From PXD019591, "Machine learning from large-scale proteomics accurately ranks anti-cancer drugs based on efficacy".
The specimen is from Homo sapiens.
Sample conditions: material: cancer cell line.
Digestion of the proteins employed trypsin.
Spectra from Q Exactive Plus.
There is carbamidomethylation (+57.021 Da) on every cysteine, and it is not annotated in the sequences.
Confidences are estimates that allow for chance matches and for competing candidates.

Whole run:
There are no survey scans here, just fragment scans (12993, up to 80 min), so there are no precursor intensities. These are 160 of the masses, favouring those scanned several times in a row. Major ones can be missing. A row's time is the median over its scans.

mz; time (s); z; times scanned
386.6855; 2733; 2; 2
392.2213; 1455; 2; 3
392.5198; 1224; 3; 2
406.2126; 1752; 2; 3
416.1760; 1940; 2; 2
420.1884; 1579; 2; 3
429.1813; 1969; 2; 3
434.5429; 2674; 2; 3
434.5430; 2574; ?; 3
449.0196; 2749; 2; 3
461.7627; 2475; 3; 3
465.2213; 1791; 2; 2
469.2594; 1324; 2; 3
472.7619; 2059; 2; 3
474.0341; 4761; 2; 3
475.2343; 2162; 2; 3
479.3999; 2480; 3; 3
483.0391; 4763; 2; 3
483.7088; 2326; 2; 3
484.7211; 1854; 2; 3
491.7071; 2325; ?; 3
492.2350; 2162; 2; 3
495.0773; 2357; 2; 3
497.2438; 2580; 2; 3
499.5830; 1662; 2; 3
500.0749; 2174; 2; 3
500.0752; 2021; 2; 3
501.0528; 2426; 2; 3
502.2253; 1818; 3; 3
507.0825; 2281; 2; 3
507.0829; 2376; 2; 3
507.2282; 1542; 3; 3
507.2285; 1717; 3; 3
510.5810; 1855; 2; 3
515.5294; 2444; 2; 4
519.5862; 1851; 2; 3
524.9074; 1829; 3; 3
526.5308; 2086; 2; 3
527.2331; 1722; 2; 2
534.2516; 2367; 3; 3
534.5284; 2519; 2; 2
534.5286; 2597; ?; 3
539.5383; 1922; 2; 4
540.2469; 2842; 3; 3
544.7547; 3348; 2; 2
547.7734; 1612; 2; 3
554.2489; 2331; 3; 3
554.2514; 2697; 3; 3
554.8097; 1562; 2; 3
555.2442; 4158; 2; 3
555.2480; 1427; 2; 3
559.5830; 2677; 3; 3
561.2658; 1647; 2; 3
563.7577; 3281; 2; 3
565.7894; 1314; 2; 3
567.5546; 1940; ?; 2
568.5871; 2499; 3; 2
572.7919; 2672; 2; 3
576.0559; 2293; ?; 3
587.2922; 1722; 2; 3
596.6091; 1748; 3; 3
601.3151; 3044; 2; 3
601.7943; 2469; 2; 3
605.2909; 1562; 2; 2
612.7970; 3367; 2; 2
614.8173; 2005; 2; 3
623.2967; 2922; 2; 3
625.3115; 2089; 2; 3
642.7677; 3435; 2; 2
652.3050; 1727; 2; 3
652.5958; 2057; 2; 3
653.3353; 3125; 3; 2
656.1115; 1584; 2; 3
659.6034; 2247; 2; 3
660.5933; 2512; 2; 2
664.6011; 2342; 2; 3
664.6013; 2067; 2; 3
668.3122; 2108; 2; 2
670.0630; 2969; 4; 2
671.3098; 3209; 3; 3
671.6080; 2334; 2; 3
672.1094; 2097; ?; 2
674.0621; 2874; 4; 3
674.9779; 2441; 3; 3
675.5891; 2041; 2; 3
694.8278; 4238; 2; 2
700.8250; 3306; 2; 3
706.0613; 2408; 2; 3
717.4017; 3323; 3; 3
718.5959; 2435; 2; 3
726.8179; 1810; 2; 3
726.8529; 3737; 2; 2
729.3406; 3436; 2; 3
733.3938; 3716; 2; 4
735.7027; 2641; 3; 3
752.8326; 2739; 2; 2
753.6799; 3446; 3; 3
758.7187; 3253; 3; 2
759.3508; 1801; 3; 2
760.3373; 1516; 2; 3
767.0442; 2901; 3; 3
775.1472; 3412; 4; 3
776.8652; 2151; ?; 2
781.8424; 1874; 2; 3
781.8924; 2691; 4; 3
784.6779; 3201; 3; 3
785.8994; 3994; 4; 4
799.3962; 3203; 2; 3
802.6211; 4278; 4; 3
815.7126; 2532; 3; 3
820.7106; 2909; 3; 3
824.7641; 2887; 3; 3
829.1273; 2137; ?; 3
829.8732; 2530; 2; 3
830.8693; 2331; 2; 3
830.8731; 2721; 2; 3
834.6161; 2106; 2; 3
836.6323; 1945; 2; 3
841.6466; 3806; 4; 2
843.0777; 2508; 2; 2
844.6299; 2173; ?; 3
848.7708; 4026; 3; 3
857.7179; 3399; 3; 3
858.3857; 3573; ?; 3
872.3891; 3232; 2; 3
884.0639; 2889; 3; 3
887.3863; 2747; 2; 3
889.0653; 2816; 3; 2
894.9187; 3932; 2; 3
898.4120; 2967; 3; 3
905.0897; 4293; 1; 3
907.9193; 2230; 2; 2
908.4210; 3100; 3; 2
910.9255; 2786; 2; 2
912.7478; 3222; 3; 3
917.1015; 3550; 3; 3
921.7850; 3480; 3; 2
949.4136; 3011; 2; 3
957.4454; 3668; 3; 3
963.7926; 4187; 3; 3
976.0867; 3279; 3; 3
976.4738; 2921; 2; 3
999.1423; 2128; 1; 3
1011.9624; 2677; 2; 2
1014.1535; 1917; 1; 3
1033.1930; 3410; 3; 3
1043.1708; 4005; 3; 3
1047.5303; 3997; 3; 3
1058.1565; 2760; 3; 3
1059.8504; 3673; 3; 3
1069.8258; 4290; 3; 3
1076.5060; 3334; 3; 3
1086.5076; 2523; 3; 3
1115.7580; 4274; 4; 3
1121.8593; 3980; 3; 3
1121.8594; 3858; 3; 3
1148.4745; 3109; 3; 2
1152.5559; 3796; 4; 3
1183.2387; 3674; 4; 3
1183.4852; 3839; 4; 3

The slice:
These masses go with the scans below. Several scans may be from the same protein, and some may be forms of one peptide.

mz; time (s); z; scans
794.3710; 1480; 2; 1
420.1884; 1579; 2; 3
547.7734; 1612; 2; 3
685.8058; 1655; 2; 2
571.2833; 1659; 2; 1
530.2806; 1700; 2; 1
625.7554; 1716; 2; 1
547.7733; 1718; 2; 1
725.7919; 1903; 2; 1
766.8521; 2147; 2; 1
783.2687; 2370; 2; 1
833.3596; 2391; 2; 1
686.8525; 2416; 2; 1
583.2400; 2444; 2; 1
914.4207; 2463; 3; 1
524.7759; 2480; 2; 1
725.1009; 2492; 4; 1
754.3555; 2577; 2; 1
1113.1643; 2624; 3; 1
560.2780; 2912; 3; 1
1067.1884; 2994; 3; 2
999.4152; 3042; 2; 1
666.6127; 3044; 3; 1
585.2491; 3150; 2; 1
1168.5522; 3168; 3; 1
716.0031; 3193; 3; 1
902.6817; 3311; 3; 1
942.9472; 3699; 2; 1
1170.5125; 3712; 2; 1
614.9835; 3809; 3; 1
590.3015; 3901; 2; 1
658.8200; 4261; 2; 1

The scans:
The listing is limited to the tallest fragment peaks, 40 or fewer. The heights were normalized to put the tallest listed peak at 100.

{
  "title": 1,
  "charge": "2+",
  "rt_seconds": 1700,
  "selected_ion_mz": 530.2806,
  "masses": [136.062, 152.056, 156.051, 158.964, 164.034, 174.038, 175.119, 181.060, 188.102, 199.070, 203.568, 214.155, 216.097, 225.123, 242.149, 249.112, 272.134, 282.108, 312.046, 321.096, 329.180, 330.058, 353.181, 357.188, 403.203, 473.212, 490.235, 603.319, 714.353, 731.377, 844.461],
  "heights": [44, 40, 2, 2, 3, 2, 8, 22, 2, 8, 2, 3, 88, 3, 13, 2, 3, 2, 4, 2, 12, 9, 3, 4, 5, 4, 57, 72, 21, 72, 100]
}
What it could be: {"SQLQISNNR": "99%"}
From: Desmoplakin (DSP, P15924)
Fragment ions: 175.119 -> y1; 403.203 -> y3; 490.235 -> y4; 603.319 -> y5; 731.377 -> y6; 844.461 -> y7; 216.097 -> b2; 329.180 -> b3; 272.134 -> y2-NH3; 473.212 -> y4-NH3; 714.353 -> y6-NH3; 357.188 -> y6-H2O^2; 199.070 -> b2-NH3; 188.102 -> a2; 214.155 -> int(QL-CO); 242.149 -> int(QL)

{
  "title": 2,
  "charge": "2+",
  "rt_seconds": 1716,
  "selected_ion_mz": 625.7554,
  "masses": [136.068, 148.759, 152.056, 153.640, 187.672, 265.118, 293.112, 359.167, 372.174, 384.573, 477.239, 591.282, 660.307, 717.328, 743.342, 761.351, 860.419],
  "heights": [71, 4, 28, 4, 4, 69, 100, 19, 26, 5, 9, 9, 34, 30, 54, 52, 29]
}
What it could be: {"YEVTS[+79.9663]GGGGTSR": "85%", "something else": "15%"}
From: Desmoplakin (DSP, P15924)
Fragment ions: 477.239 -> y5; 591.282 -> y7; 293.112 -> b2; 660.307 -> y8-H3PO4; 761.351 -> y9-H3PO4; 860.419 -> y10-H3PO4; 265.118 -> a2

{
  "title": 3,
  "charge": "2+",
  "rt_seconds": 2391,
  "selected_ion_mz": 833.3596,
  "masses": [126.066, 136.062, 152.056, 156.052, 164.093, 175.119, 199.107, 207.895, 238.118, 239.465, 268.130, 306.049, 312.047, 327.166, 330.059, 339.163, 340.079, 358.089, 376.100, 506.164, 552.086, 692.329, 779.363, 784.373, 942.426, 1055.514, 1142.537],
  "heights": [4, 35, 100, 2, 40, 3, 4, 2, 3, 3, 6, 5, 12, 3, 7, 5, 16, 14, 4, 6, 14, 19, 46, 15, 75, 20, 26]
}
What it could be: {"TPS[+79.9663]ASSLYSGSAQSSR": "80%", "T[+79.9663]PSASSLYSGSAQSSR": "10%", "TPSAS[+79.9663]SLYSGSAQSSR": "10%"}
Localization is not certain.
From: BAR/IMD domain-containing adapter protein 2-like 2 (BAIAP2L2, Q6UXY1)
Fragment ions, taking the likeliest candidate: 175.119 -> y1; 692.329 -> y7; 779.363 -> y8; 942.426 -> y9; 1055.514 -> y10; 1142.537 -> y11; 199.107 -> b2; 268.130 -> b3-H3PO4; 339.163 -> b4-H3PO4; 506.164 -> b5-H2O; 784.373 -> precursor-H3PO4^2

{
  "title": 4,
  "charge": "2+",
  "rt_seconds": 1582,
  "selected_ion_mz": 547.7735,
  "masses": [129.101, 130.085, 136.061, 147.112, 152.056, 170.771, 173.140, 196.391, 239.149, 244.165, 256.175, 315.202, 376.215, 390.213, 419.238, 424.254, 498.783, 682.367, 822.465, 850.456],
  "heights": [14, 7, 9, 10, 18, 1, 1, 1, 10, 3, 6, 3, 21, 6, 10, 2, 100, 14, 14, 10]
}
What it could be: {"VRYPPS[+79.9663]PAK": "99%"}
From: Aldehyde dehydrogenase, dimeric NADP-preferring (ALDH3A1, P30838)
Fragment ions: 147.112 -> y1; 315.202 -> y3; 256.175 -> b2; 419.238 -> b3; 129.101 -> y1-H2O; 130.085 -> y1-NH3; 239.149 -> b2-NH3; 682.367 -> b6-H3PO4; 390.213 -> b7-H3PO4^2; 850.456 -> b8-H3PO4; 498.783 -> precursor-H3PO4^2

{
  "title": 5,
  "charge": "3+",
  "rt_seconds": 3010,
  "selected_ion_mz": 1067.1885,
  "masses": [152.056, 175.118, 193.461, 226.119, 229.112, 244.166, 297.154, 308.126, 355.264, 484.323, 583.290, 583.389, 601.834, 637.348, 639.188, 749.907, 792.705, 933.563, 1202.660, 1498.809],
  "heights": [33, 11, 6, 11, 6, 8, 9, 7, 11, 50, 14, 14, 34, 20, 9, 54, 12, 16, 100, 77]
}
What it could be: {"VASGPSPGEGIS[+79.9663]PQSAQAPQAPGDNHVVPVLR": "30%", "VASGPS[+79.9663]PGEGISPQSAQAPQAPGDNHVVPVLR": "15%", "VASGPSPGEGISPQS[+79.9663]AQAPQAPGDNHVVPVLR": "10%", "VAS[+79.9663]GPSPGEGISPQSAQAPQAPGDNHVVPVLR": "5%", "something else": "40%"}
Localization is not certain.
From: Major vault protein (MVP, Q14764), if the peptide is right
Fragment ions, taking the likeliest candidate: 175.118 -> y1; 484.323 -> y4; 583.389 -> y5; 933.563 -> y8; 1202.660 -> y11; 601.834 -> y11^2; 637.348 -> y12^2; 1498.809 -> y14; 749.907 -> y14^2; 297.154 -> b4-H2O; 226.119 -> int(PQ)

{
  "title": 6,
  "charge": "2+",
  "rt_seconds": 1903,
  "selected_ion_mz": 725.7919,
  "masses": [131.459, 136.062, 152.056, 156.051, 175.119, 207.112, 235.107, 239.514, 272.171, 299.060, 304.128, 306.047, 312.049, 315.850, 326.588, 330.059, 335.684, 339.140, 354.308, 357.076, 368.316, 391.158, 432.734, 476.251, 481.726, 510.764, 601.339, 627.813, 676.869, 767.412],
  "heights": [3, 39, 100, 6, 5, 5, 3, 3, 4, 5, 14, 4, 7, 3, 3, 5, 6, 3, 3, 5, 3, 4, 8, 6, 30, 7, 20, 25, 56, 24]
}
What it could be: {"SFS[+79.9663]SPPS[+79.9663]PSNKR": "90%", "S[+79.9663]FSSPPS[+79.9663]PSNKR": "5%"}
Localization is not certain.
From: Uncharacterized protein C6orf132 (C6orf132, Q5T0Z8)
Fragment ions, taking the likeliest candidate: 175.119 -> y1; 601.339 -> y5; 481.726 -> y8^2; 235.107 -> b2; 335.684 -> y6-H3PO4^2; 767.412 -> y7-H3PO4; 432.734 -> y8-H3PO4^2; 476.251 -> y9-H3PO4^2; 304.128 -> b3-H3PO4; 391.158 -> b4-H3PO4; 207.112 -> a2

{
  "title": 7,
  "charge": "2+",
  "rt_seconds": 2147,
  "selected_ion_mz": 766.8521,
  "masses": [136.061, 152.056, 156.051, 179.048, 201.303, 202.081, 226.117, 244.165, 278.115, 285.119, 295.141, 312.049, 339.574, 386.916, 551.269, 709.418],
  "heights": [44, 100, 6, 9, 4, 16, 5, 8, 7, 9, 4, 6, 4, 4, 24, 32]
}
What it could be: {"SNTEPQS[+79.9663]PPIASPK": "85%", "something else": "15%"}
From: TATA element modulatory factor (TMF1, P82094)
Fragment ions: 244.165 -> y2; 709.418 -> y7; 551.269 -> y10^2; 202.081 -> b2; 285.119 -> b3-H2O

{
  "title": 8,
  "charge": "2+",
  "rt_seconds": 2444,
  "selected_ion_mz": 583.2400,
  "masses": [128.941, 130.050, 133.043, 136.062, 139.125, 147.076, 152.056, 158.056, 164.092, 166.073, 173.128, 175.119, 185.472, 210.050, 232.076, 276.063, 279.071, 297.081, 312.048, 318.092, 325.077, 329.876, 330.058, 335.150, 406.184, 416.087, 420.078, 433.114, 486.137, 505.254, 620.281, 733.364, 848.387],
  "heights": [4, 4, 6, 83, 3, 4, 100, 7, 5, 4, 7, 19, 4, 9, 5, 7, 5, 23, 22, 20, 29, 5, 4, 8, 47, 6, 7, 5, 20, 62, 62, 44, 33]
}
What it could be: {"[+43.0058]-NCDLDVACR": "90%"}
From: Aldehyde dehydrogenase, dimeric NADP-preferring (ALDH3A1, P30838)
Fragment ions: 175.119 -> y1; 335.150 -> y2; 406.184 -> y3; 505.254 -> y4; 620.281 -> y5; 733.364 -> y6; 848.387 -> y7; 158.056 -> b1; 433.114 -> b3; 416.087 -> b3-NH3; 232.076 -> int(AC); 276.063 -> int(CD); 133.043 -> C(cam) immonium

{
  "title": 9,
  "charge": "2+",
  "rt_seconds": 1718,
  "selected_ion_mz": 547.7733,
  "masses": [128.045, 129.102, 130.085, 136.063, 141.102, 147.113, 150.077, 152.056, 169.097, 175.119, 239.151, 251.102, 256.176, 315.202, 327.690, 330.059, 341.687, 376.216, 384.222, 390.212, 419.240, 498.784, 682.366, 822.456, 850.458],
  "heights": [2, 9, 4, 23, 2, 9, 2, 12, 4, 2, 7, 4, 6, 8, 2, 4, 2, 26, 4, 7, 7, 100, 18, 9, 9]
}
The same precursor as scan 4, but 2 min later. The peaks in common include scan 4's b2, b3, y1 and y3.
What it could be: {"VRYPPS[+79.9663]PAK": "99%"}
From: Aldehyde dehydrogenase, dimeric NADP-preferring (ALDH3A1, P30838)
Fragment ions: 147.113 -> y1; 315.202 -> y3; 256.176 -> b2; 419.240 -> b3; 129.102 -> y1-H2O; 130.085 -> y1-NH3; 384.222 -> y4-H3PO4; 239.151 -> b2-NH3; 682.366 -> b6-H3PO4; 341.687 -> b6-H3PO4^2; 390.212 -> b7-H3PO4^2; 850.458 -> b8-H3PO4; 498.784 -> precursor-H3PO4^2; 141.102 -> int(PA-CO); 169.097 -> int(PA)

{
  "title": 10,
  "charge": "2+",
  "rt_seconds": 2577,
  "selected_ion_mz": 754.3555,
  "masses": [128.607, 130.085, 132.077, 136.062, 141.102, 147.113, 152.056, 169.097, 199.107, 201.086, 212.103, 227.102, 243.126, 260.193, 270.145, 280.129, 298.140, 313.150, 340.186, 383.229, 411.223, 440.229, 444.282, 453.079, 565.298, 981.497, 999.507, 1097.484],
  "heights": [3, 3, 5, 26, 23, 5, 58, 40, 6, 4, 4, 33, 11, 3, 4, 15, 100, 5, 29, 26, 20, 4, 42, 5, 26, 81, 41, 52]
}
What it could be: {"APELPNTSSS[+79.9663]PSLK": "45%", "APELPNTS[+79.9663]SSPSLK": "20%", "APELPNTSS[+79.9663]SPSLK": "15%", "APELPNT[+79.9663]SSSPSLK": "10%"}
Localization is not certain.
From: Transcription factor SOX-13 (SOX13, Q9UN79)
Fragment ions, taking the likeliest candidate: 147.113 -> y1; 260.193 -> y2; 444.282 -> y4; 1097.484 -> y10; 169.097 -> b2; 298.140 -> b3; 411.223 -> b4; 130.085 -> y1-NH3; 999.507 -> y10-H3PO4; 280.129 -> b3-H2O; 141.102 -> a2; 270.145 -> a3; 383.229 -> a4; 199.107 -> int(PE-CO); 212.103 -> int(PN); 227.102 -> int(PE); 313.150 -> int(PNT); 340.186 -> int(PEL)

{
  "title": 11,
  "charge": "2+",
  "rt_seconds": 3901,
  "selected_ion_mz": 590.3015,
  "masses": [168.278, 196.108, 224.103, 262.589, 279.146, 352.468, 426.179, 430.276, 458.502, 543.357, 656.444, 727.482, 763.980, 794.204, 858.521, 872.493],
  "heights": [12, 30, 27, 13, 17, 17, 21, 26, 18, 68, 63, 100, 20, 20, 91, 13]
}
What it could be: {"GS[+79.9663]PMALLLAAR": "99%"}
From: Uncharacterized protein C6orf132 (C6orf132, Q5T0Z8)
Fragment ions: 430.276 -> y4; 543.357 -> y5; 656.444 -> y6; 727.482 -> y7; 858.521 -> y8; 224.103 -> b3-H3PO4; 426.179 -> b5-H3PO4

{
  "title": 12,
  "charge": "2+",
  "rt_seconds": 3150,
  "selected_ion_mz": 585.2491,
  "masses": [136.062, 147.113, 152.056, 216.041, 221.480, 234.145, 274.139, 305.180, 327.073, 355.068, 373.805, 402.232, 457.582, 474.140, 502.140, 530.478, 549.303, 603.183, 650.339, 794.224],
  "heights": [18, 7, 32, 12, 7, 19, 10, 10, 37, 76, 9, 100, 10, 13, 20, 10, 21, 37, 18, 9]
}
What it could be: {"EY[+79.9663]FTFPASK": "99%"}
From: Afadin (AFDN, P55196)
Fragment ions: 147.113 -> y1; 234.145 -> y2; 305.180 -> y3; 402.232 -> y4; 549.303 -> y5; 650.339 -> y6; 355.068 -> b2-H2O; 502.140 -> b3-H2O; 603.183 -> b4-H2O; 216.041 -> Y(ph) immonium

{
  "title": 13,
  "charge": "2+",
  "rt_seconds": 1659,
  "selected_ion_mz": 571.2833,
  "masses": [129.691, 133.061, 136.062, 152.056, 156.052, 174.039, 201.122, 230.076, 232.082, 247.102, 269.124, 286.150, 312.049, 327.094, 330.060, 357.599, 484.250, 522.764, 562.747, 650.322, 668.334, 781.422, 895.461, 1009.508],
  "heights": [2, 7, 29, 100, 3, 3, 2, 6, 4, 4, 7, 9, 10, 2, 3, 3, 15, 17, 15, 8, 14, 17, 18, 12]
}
What it could be: {"ERPTPSLNNN": "99%"}
From: Bifunctional glutamate/proline--tRNA ligase (EPRS1, P07814)
Fragment ions: 133.061 -> y1; 247.102 -> y2; 286.150 -> b2; 484.250 -> b4; 668.334 -> b6; 781.422 -> b7; 895.461 -> b8; 1009.508 -> b9; 230.076 -> y2-NH3; 269.124 -> b2-NH3; 650.322 -> b6-H2O

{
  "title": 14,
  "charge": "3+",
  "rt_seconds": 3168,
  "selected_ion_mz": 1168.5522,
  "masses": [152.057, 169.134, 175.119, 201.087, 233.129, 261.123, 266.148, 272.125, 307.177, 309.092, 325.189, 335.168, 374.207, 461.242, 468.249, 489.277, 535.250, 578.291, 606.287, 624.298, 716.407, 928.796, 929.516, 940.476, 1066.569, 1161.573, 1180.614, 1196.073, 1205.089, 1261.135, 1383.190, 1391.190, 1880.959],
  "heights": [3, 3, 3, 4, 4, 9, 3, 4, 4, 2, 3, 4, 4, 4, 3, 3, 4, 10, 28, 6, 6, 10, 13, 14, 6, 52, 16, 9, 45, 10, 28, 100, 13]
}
What it could be: {"AEASS[+79.9663]PVPYLSPETNPASSTSAVNHNVNLTNVR": "70%", "AEAS[+79.9663]SPVPYLSPETNPASSTSAVNHNVNLTNVR": "20%", "something else": "10%"}
Localization is not certain.
From: Tight junction protein 1 (TJP1, Q07157)
Fragment ions, taking the likeliest candidate: 175.119 -> y1; 489.277 -> y4; 716.407 -> y6; 929.516 -> y8; 1066.569 -> y9; 1180.614 -> y10; 1880.959 -> y18; 1161.573 -> y22^2; 1205.089 -> y23^2; 201.087 -> b2; 272.125 -> b3; 1196.073 -> y23-H2O^2; 1383.190 -> y26-NH3^2; 624.298 -> b7-H3PO4; 233.129 -> int(PY-CO); 261.123 -> int(PY); 374.207 -> int(PYL); 461.242 -> int(PYLS)

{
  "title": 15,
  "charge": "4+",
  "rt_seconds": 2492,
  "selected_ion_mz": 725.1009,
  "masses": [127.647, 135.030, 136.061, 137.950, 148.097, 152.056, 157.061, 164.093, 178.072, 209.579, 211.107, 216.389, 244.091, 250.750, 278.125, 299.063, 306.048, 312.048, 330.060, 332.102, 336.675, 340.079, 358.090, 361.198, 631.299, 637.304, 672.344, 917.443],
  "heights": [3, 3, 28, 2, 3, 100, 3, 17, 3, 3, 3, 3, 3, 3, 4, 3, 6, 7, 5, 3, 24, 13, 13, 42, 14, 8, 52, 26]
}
What it could be: {"SSS[+79.9663]PALKPKPNPPSPENTASSAPVDWR": "20%", "SSSPALKPKPNPPS[+79.9663]PENTASSAPVDWR": "20%", "SS[+79.9663]SPALKPKPNPPSPENTASSAPVDWR": "10%", "S[+79.9663]SSPALKPKPNPPSPENTASSAPVDWR": "10%", "something else": "40%"}
Localization is not certain.
From: Uncharacterized protein C6orf132 (C6orf132, Q5T0Z8), if the peptide is right
Fragment ions, taking the likeliest candidate: 361.198 -> y2; 672.344 -> y5; 336.675 -> y5^2; 917.443 -> y8; 637.304 -> b18^3; 157.061 -> b2-H2O; 244.091 -> b3-H3PO4

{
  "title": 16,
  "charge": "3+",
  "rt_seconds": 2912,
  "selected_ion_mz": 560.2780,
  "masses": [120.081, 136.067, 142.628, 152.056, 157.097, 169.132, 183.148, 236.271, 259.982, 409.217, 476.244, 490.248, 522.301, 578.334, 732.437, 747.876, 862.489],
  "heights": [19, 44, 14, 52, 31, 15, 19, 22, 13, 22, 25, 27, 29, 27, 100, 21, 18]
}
What it could be: {"SPGPSS[+79.9663]PKEPLLFSR": "85%", "something else": "15%"}
From: LIM domain kinase 2 (LIMK2, P53671)
Fragment ions: 409.217 -> y3; 522.301 -> y4; 732.437 -> y6; 747.876 -> y13^2; 578.334 -> y10-H3PO4^2; 157.097 -> a2; 120.081 -> F immonium

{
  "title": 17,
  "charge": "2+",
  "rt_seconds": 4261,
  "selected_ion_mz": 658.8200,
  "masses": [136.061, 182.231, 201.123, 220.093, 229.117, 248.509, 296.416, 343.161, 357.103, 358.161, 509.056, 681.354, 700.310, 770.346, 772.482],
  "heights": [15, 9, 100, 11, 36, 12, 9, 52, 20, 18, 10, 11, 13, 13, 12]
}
What it could be: {"DINLDEILGNNS": "90%"}
From: Mastermind-like protein 2 (MAML2, Q8IZL2)
Fragment ions: 220.093 -> y2; 229.117 -> b2; 343.161 -> b3; 700.310 -> b6; 201.123 -> a2; 358.161 -> int(LDE)

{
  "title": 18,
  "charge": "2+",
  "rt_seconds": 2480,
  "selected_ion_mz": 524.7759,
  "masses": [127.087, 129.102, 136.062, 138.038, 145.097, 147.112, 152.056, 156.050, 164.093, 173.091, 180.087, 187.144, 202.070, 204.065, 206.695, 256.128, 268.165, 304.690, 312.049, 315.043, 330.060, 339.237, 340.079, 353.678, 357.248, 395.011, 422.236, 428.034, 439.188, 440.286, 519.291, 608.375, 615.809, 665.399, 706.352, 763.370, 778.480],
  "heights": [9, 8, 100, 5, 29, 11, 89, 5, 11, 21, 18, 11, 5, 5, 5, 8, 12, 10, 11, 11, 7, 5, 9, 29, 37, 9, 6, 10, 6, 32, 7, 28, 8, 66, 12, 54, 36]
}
What it could be: {"ATLGPAT[+79.9663]PLK": "99%"}
From: Uncharacterized protein C6orf132 (C6orf132, Q5T0Z8)
Fragment ions: 147.112 -> y1; 357.248 -> y3; 706.352 -> y6; 353.678 -> y6^2; 763.370 -> y7; 173.091 -> b2; 129.102 -> y1-H2O; 339.237 -> y3-H2O; 440.286 -> y4-H3PO4; 608.375 -> y6-H3PO4; 304.690 -> y6-H3PO4^2; 665.399 -> y7-H3PO4; 778.480 -> y8-H3PO4; 268.165 -> b3-H2O; 422.236 -> b5-H2O; 145.097 -> a2

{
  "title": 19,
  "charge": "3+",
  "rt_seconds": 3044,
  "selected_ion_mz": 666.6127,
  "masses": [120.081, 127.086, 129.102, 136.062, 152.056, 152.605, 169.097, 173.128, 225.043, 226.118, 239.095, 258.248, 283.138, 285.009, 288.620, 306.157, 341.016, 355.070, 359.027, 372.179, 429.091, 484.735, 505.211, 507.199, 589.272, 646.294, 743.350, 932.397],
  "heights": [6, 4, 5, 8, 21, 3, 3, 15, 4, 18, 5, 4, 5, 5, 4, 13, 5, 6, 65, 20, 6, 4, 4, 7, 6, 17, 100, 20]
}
What it could be: {"SLSS[+79.9663]PNCFGPQPGGPEMR": "55%", "S[+79.9663]LSSPNCFGPQPGGPEMR": "20%", "SLS[+79.9663]SPNCFGPQPGGPEMR": "10%"}
Localization is not certain.
From: Uncharacterized protein C6orf132 (C6orf132, Q5T0Z8)
Fragment ions, taking the likeliest candidate: 306.157 -> y2; 589.272 -> y5; 646.294 -> y6; 743.350 -> y7; 372.179 -> y7^2; 484.735 -> y9^2; 932.397 -> b9-H3PO4; 173.128 -> a2; 226.118 -> int(PQ); 283.138 -> int(GPQ); 120.081 -> F immonium

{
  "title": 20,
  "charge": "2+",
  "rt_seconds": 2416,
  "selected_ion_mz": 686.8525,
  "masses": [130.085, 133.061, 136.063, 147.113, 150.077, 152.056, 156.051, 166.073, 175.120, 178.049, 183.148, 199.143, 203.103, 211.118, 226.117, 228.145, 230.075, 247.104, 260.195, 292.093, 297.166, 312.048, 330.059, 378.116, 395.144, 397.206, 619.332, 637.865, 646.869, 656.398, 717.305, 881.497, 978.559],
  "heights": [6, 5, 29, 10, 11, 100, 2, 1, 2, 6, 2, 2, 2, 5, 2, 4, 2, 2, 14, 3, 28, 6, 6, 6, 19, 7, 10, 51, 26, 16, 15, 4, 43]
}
What it could be: {"ARS[+79.9663]PPQPLGELK": "99%"}
From: Uncharacterized protein MISP3 (MISP3, Q96FF7)
Fragment ions: 147.113 -> y1; 260.195 -> y2; 656.398 -> y6; 881.497 -> y8; 978.559 -> y9; 228.145 -> b2; 395.144 -> b3; 717.305 -> b6; 130.085 -> y1-NH3; 211.118 -> b2-NH3; 297.166 -> b3-H3PO4; 378.116 -> b3-NH3; 619.332 -> b6-H3PO4; 637.865 -> precursor-H3PO4^2; 226.117 -> int(PQ); 397.206 -> int(PLGE)

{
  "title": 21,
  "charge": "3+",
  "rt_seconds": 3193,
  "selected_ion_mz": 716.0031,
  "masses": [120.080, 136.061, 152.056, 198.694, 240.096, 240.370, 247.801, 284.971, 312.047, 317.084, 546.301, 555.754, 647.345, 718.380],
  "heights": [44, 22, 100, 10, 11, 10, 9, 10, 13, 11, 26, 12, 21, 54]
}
What it could be: {"ATSEIFHSQS[+79.9663]FLATGSNLR": "20%", "ATS[+79.9663]EIFHSQSFLATGSNLR": "15%", "ATSEIFHS[+79.9663]QSFLATGSNLR": "15%", "AT[+79.9663]SEIFHSQSFLATGSNLR": "10%", "something else": "40%"}
Localization is not certain.
From: Septin-10 (SEPTIN10, Q9P0V9), if the peptide is right
Fragment ions, taking the likeliest candidate: 546.301 -> y5; 647.345 -> y6; 718.380 -> y7; 120.080 -> F immonium

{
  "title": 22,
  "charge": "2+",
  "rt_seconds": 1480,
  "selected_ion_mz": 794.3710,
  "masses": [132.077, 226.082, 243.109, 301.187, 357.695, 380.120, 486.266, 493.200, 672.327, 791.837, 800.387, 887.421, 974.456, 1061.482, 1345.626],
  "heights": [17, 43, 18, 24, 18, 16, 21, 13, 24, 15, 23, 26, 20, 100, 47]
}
What it could be: {"NQGGGLSSSGAGEGQGPK": "90%"}
From: Bifunctional glutamate/proline--tRNA ligase (EPRS1, P07814)
Fragment ions: 301.187 -> y3; 486.266 -> y5; 672.327 -> y7; 800.387 -> y9; 887.421 -> y10; 974.456 -> y11; 1061.482 -> y12; 1345.626 -> y16; 243.109 -> b2; 226.082 -> b2-NH3

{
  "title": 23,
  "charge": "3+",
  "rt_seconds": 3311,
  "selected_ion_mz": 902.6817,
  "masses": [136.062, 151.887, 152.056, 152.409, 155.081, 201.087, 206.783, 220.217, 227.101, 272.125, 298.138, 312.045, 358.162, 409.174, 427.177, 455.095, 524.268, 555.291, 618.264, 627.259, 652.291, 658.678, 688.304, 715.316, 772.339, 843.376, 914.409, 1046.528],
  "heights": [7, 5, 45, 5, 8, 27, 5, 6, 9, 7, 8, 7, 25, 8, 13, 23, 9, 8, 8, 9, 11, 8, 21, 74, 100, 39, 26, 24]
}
What it could be: {"FSFCCS[+79.9663]PEPEAEAEAAAGPGPCER": "45%", "FS[+79.9663]FCCSPEPEAEAEAAAGPGPCER": "15%", "something else": "40%"}
Localization is not certain.
From: Sequestosome-1 (SQSTM1, Q13501), if the peptide is right
Fragment ions, taking the likeliest candidate: 618.264 -> y5; 715.316 -> y6; 358.162 -> y6^2; 772.339 -> y7; 843.376 -> y8; 914.409 -> y9; 155.081 -> int(GP); 201.087 -> int(EA); 227.101 -> int(PE); 272.125 -> int(AEA); 298.138 -> int(PEA); 627.259 -> int(PEAEAE)

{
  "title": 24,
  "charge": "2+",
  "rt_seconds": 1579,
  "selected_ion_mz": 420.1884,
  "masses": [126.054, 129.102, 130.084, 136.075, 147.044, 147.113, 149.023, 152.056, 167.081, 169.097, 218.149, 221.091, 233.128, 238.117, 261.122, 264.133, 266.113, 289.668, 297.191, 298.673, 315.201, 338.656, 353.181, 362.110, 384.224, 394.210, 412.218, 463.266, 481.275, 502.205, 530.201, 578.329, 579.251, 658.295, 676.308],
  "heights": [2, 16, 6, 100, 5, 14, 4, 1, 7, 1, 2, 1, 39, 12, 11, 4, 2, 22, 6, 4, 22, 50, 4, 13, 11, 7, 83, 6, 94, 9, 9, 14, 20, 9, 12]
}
What it could be: {"YPPS[+79.9663]PAK": "99%"}
From: Aldehyde dehydrogenase, dimeric NADP-preferring (ALDH3A1, P30838)
Fragment ions: 147.113 -> y1; 218.149 -> y2; 315.201 -> y3; 579.251 -> y5; 676.308 -> y6; 338.656 -> y6^2; 261.122 -> b2; 129.102 -> y1-H2O; 130.084 -> y1-NH3; 297.191 -> y3-H2O; 384.224 -> y4-H3PO4; 481.275 -> y5-H3PO4; 578.329 -> y6-H3PO4; 658.295 -> y6-H2O; 289.668 -> y6-H3PO4^2; 233.128 -> a2; 169.097 -> int(PA); 362.110 -> int(PPS[+79.9663]); 530.201 -> int(PPS[+79.9663]PA); 136.075 -> Y immonium

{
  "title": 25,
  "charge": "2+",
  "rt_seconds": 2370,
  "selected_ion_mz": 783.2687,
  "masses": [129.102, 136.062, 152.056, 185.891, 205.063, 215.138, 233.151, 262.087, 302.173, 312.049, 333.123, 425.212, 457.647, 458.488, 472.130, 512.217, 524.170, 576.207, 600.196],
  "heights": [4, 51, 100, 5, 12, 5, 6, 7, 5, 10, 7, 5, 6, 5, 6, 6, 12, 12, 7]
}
What it could be: {"M[+15.9949]GGAGGEGS[+79.9663]DDDTSLT": "55%", "M[+15.9949]GGAGGEGSDDDTS[+79.9663]LT": "15%", "M[+15.9949]GGAGGEGSDDDT[+79.9663]SLT": "10%", "M[+15.9949]GGAGGEGSDDDTSLT[+79.9663]": "5%"}
Localization is not certain.
From: START domain-containing protein 10 (STARD10, Q9Y365)
Fragment ions, taking the likeliest candidate: 233.151 -> y2; 205.063 -> b2; 262.087 -> b3; 333.123 -> b4; 576.207 -> b7; 215.138 -> y2-H2O; 302.173 -> y3-H2O

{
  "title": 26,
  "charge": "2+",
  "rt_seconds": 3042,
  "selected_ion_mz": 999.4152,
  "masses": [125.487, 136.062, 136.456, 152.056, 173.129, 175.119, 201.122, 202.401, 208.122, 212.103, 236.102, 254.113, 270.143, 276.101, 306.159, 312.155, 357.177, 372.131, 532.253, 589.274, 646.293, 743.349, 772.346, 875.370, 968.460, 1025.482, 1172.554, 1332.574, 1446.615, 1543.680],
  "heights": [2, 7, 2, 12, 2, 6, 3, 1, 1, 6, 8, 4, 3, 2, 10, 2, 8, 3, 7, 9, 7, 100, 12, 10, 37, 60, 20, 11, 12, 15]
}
What it could be: {"SLSS[+79.9663]PNCFGPQPGGPEMR": "60%", "SLS[+79.9663]SPNCFGPQPGGPEMR": "35%"}
Localization is not certain.
From: Uncharacterized protein C6orf132 (C6orf132, Q5T0Z8)
Fragment ions, taking the likeliest candidate: 175.119 -> y1; 306.159 -> y2; 532.253 -> y4; 589.274 -> y5; 646.293 -> y6; 743.349 -> y7; 968.460 -> y9; 1025.482 -> y10; 1172.554 -> y11; 1332.574 -> y12; 1446.615 -> y13; 1543.680 -> y14; 772.346 -> y14^2; 201.122 -> b2; 270.143 -> b3-H2O; 357.177 -> b4-H3PO4; 875.370 -> b8-H3PO4; 173.129 -> a2; 212.103 -> int(PN); 372.131 -> int(PNC)

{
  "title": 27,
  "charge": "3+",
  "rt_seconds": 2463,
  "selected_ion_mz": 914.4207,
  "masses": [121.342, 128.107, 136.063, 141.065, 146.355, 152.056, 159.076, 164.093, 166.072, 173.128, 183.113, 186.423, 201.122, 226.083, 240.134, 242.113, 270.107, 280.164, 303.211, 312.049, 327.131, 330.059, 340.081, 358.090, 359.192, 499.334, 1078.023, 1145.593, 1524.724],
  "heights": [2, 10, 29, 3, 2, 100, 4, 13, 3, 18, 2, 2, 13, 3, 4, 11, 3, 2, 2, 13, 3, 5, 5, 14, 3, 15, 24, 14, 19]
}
What it could be: {"VTGTEGSSSTLVDYTSTSSTGGS[+79.9663]PVRK": "35%", "VTGTEGSSSTLVDYTSTSS[+79.9663]TGGSPVRK": "5%", "something else": "60%"}
Localization is not certain.
From: E3 ubiquitin-protein ligase RBBP6 (RBBP6, Q7Z6E9), if the peptide is right
Fragment ions, taking the likeliest candidate: 303.211 -> y2; 499.334 -> y4; 201.122 -> b2; 359.192 -> b4; 1145.593 -> y12-H3PO4; 1524.724 -> y15-H3PO4; 183.113 -> b2-H2O; 240.134 -> b3-H2O; 173.128 -> a2

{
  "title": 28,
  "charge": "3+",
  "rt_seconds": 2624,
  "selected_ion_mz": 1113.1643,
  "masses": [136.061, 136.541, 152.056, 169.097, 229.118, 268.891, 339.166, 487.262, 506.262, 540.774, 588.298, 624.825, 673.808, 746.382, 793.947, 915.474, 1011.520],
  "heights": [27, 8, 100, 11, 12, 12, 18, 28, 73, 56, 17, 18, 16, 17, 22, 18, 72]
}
What it could be: {"VESGDPSLHPPPS[+79.9663]PGTPSATPAS[+79.9663]PPASATPSQR": "20%", "VESGDPSLHPPPSPGT[+79.9663]PSATPAS[+79.9663]PPASATPSQR": "10%", "VESGDPSLHPPPSPGTPSAT[+79.9663]PAS[+79.9663]PPASATPSQR": "10%", "VESGDPS[+79.9663]LHPPPSPGTPSATPAS[+79.9663]PPASATPSQR": "5%", "something else": "55%"}
Localization is not certain.
From: Taperin (TPRN, Q4KMQ1), if the peptide is right
Fragment ions, taking the likeliest candidate: 487.262 -> y4; 746.382 -> y7; 1011.520 -> y10; 506.262 -> y10^2; 673.808 -> y13^2; 229.118 -> b2; 540.774 -> y11-H3PO4^2; 624.825 -> y13-H3PO4^2; 169.097 -> int(PA)

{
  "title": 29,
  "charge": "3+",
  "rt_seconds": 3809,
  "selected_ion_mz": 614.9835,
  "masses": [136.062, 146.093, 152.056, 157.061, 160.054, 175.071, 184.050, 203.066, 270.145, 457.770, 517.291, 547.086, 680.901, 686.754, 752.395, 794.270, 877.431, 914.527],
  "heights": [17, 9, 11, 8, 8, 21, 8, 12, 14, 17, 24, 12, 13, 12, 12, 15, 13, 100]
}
What it could be: {"DSLS[+79.9663]PVLHPSDLILTR": "60%", "something else": "40%"}
From: GPN-loop GTPase 1 (GPN1, Q9HCN4), if the peptide is right
Fragment ions: 914.527 -> y8; 457.770 -> y8^2; 680.901 -> y12^2; 203.066 -> b2; 517.291 -> y9-H2O^2; 175.071 -> a2

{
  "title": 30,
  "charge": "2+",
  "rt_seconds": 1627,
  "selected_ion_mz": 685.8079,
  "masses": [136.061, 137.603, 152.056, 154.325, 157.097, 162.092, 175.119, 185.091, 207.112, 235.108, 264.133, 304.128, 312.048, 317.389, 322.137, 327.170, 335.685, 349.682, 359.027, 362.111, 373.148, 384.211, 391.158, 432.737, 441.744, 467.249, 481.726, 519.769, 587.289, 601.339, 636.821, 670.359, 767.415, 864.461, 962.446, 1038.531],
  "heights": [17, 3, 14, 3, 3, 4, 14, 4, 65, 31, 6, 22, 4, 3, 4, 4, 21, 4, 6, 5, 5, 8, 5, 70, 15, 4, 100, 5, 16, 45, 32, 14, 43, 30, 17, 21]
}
Relative to scan 6, this peptide measures about 79.97 Da lighter. Shared peaks include that scan's b2, y1, y5 and y8^2.
What it could be: {"SFSSPPS[+79.9663]PSNKR": "99%"}
From: Uncharacterized protein C6orf132 (C6orf132, Q5T0Z8)
Fragment ions: 175.119 -> y1; 601.339 -> y5; 962.446 -> y8; 481.726 -> y8^2; 235.108 -> b2; 322.137 -> b3; 670.359 -> y6-H3PO4; 335.685 -> y6-H3PO4^2; 767.415 -> y7-H3PO4; 384.211 -> y7-H3PO4^2; 864.461 -> y8-H3PO4; 432.737 -> y8-H3PO4^2; 1038.531 -> y10-H3PO4; 519.769 -> y10-H3PO4^2; 304.128 -> b3-H2O; 391.158 -> b4-H2O; 207.112 -> a2; 636.821 -> precursor-H3PO4^2; 157.097 -> int(SP-CO); 185.091 -> int(SP); 362.111 -> int(PPS[+79.9663])

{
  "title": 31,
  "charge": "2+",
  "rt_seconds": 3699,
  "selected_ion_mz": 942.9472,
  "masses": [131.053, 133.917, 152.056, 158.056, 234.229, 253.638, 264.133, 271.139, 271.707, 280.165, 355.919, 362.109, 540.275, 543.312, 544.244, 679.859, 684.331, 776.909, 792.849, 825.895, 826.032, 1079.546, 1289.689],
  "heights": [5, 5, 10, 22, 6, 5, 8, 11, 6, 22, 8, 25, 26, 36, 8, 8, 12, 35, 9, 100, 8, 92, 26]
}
What it could be: {"FSPPS[+79.9663]PLPQAVFSTSSR": "90%"}
From: Transcriptional enhancer factor TEF-5 (TEAD3, Q99594)
Fragment ions: 684.331 -> y6; 1079.546 -> y10; 540.275 -> y10^2; 1289.689 -> y12; 825.895 -> y15^2; 679.859 -> y13-H3PO4^2; 776.909 -> y15-H3PO4^2; 362.109 -> int(PPS[+79.9663])

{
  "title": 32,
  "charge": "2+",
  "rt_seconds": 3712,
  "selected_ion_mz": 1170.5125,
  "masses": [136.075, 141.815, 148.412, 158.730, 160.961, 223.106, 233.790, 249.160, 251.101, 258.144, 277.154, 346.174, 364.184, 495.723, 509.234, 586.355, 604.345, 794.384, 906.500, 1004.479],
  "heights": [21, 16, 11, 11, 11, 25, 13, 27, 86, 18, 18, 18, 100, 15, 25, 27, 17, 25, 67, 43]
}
What it could be: {"SYLYLS[+79.9663]PSGNSSPPGS[+79.9663]PTLQK": "35%", "SYLYLSPSGNSS[+79.9663]PPGS[+79.9663]PTLQK": "15%", "SYLYLSPS[+79.9663]GNSSPPGS[+79.9663]PTLQK": "5%", "something else": "45%"}
Localization is not certain.
From: Tumor protein D52 (TPD52, P55327), if the peptide is right
Fragment ions, taking the likeliest candidate: 586.355 -> y5; 1004.479 -> y9; 251.101 -> b2; 364.184 -> b3; 258.144 -> y2-NH3; 906.500 -> y9-H3PO4; 346.174 -> b3-H2O; 509.234 -> b4-H2O; 223.106 -> a2; 249.160 -> int(YL-CO); 277.154 -> int(YL); 136.075 -> Y immonium

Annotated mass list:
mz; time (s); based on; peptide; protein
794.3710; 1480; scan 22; NQGGGLSSSGAGEGQGPK; EPRS1
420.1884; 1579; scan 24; YPPS[+79.9663]PAK; ALDH3A1
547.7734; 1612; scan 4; VRYPPS[+79.9663]PAK; ALDH3A1
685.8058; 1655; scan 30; SFSSPPS[+79.9663]PSNKR; C6orf132
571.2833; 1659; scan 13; ERPTPSLNNN; EPRS1
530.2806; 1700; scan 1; SQLQISNNR; DSP
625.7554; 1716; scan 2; YEVTS[+79.9663]GGGGTSR; DSP
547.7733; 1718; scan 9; VRYPPS[+79.9663]PAK; ALDH3A1
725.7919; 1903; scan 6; SFS[+79.9663]SPPS[+79.9663]PSNKR (site uncertain); C6orf132
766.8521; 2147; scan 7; SNTEPQS[+79.9663]PPIASPK; TMF1
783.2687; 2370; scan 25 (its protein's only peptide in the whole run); M[+15.9949]GGAGGEGS[+79.9663]DDDTSLT (site uncertain); STARD10 (rests on one peptide)
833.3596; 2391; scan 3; TPS[+79.9663]ASSLYSGSAQSSR (site uncertain); BAIAP2L2
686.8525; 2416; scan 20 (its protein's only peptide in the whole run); ARS[+79.9663]PPQPLGELK; MISP3 (rests on one peptide)
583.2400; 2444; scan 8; [+43.0058]-NCDLDVACR; ALDH3A1
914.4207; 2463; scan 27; VTGTEGSSSTLVDYTSTSSTGGS[+79.9663]PVRK (only a guess); RBBP6, if the peptide is right
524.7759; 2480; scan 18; ATLGPAT[+79.9663]PLK; C6orf132
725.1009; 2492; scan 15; SSS[+79.9663]PALKPKPNPPSPENTASSAPVDWR (only a guess); C6orf132, if the peptide is right
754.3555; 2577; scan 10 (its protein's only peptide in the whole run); APELPNTSSS[+79.9663]PSLK (site uncertain); SOX13 (rests on one peptide)
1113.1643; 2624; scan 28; VESGDPSLHPPPS[+79.9663]PGTPSATPAS[+79.9663]PPASATPSQR (only a guess); TPRN, if the peptide is right
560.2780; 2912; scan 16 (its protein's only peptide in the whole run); SPGPSS[+79.9663]PKEPLLFSR; LIMK2 (rests on one peptide)
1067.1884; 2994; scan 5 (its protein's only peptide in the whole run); VASGPSPGEGIS[+79.9663]PQSAQAPQAPGDNHVVPVLR (only a guess); MVP, if the peptide is right (rests on one peptide)
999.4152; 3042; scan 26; SLSS[+79.9663]PNCFGPQPGGPEMR (site uncertain); C6orf132
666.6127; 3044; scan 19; SLSS[+79.9663]PNCFGPQPGGPEMR (site uncertain); C6orf132
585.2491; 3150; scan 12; EY[+79.9663]FTFPASK; AFDN
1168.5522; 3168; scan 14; AEASS[+79.9663]PVPYLSPETNPASSTSAVNHNVNLTNVR (site uncertain); TJP1
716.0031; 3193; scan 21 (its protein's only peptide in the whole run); ATSEIFHSQS[+79.9663]FLATGSNLR (only a guess); SEPTIN10, if the peptide is right (rests on one peptide)
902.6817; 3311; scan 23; FSFCCS[+79.9663]PEPEAEAEAAAGPGPCER (only a guess); SQSTM1, if the peptide is right
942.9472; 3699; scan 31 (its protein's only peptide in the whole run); FSPPS[+79.9663]PLPQAVFSTSSR; TEAD3 (rests on one peptide)
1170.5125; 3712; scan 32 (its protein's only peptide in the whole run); SYLYLS[+79.9663]PSGNSSPPGS[+79.9663]PTLQK (only a guess); TPD52, if the peptide is right (rests on one peptide)
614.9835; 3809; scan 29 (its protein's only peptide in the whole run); DSLS[+79.9663]PVLHPSDLILTR (uncertain); GPN1, if the peptide is right (rests on one peptide)
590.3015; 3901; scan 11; GS[+79.9663]PMALLLAAR; C6orf132
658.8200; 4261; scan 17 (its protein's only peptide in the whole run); DINLDEILGNNS; MAML2 (rests on one peptide)

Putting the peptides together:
- Scans 1 and 2: 2 peptides of Desmoplakin (DSP, P15924). These scans cover residues 28-39 and 1754-1762 of its 2871 residues.
- Scans 4, 8, 9 and 24: 3 peptides of Aldehyde dehydrogenase, dimeric NADP-preferring (ALDH3A1, P30838). These scans cover residues 222-230 and 441-449 of its 453 residues.
- Scans 6, 11, 18, 19, 26 and 30: 4 peptides of Uncharacterized protein C6orf132 (C6orf132, Q5T0Z8). These scans cover residues 665-674, 836-846, 963-974 and 1085-1102 of its 1188 residues. Scan 15 may belong here too.
- Scans 13 and 22: 2 peptides of Bifunctional glutamate/proline--tRNA ligase (EPRS1, P07814). These scans cover residues 734-743 and 992-1009 of its 1512 residues.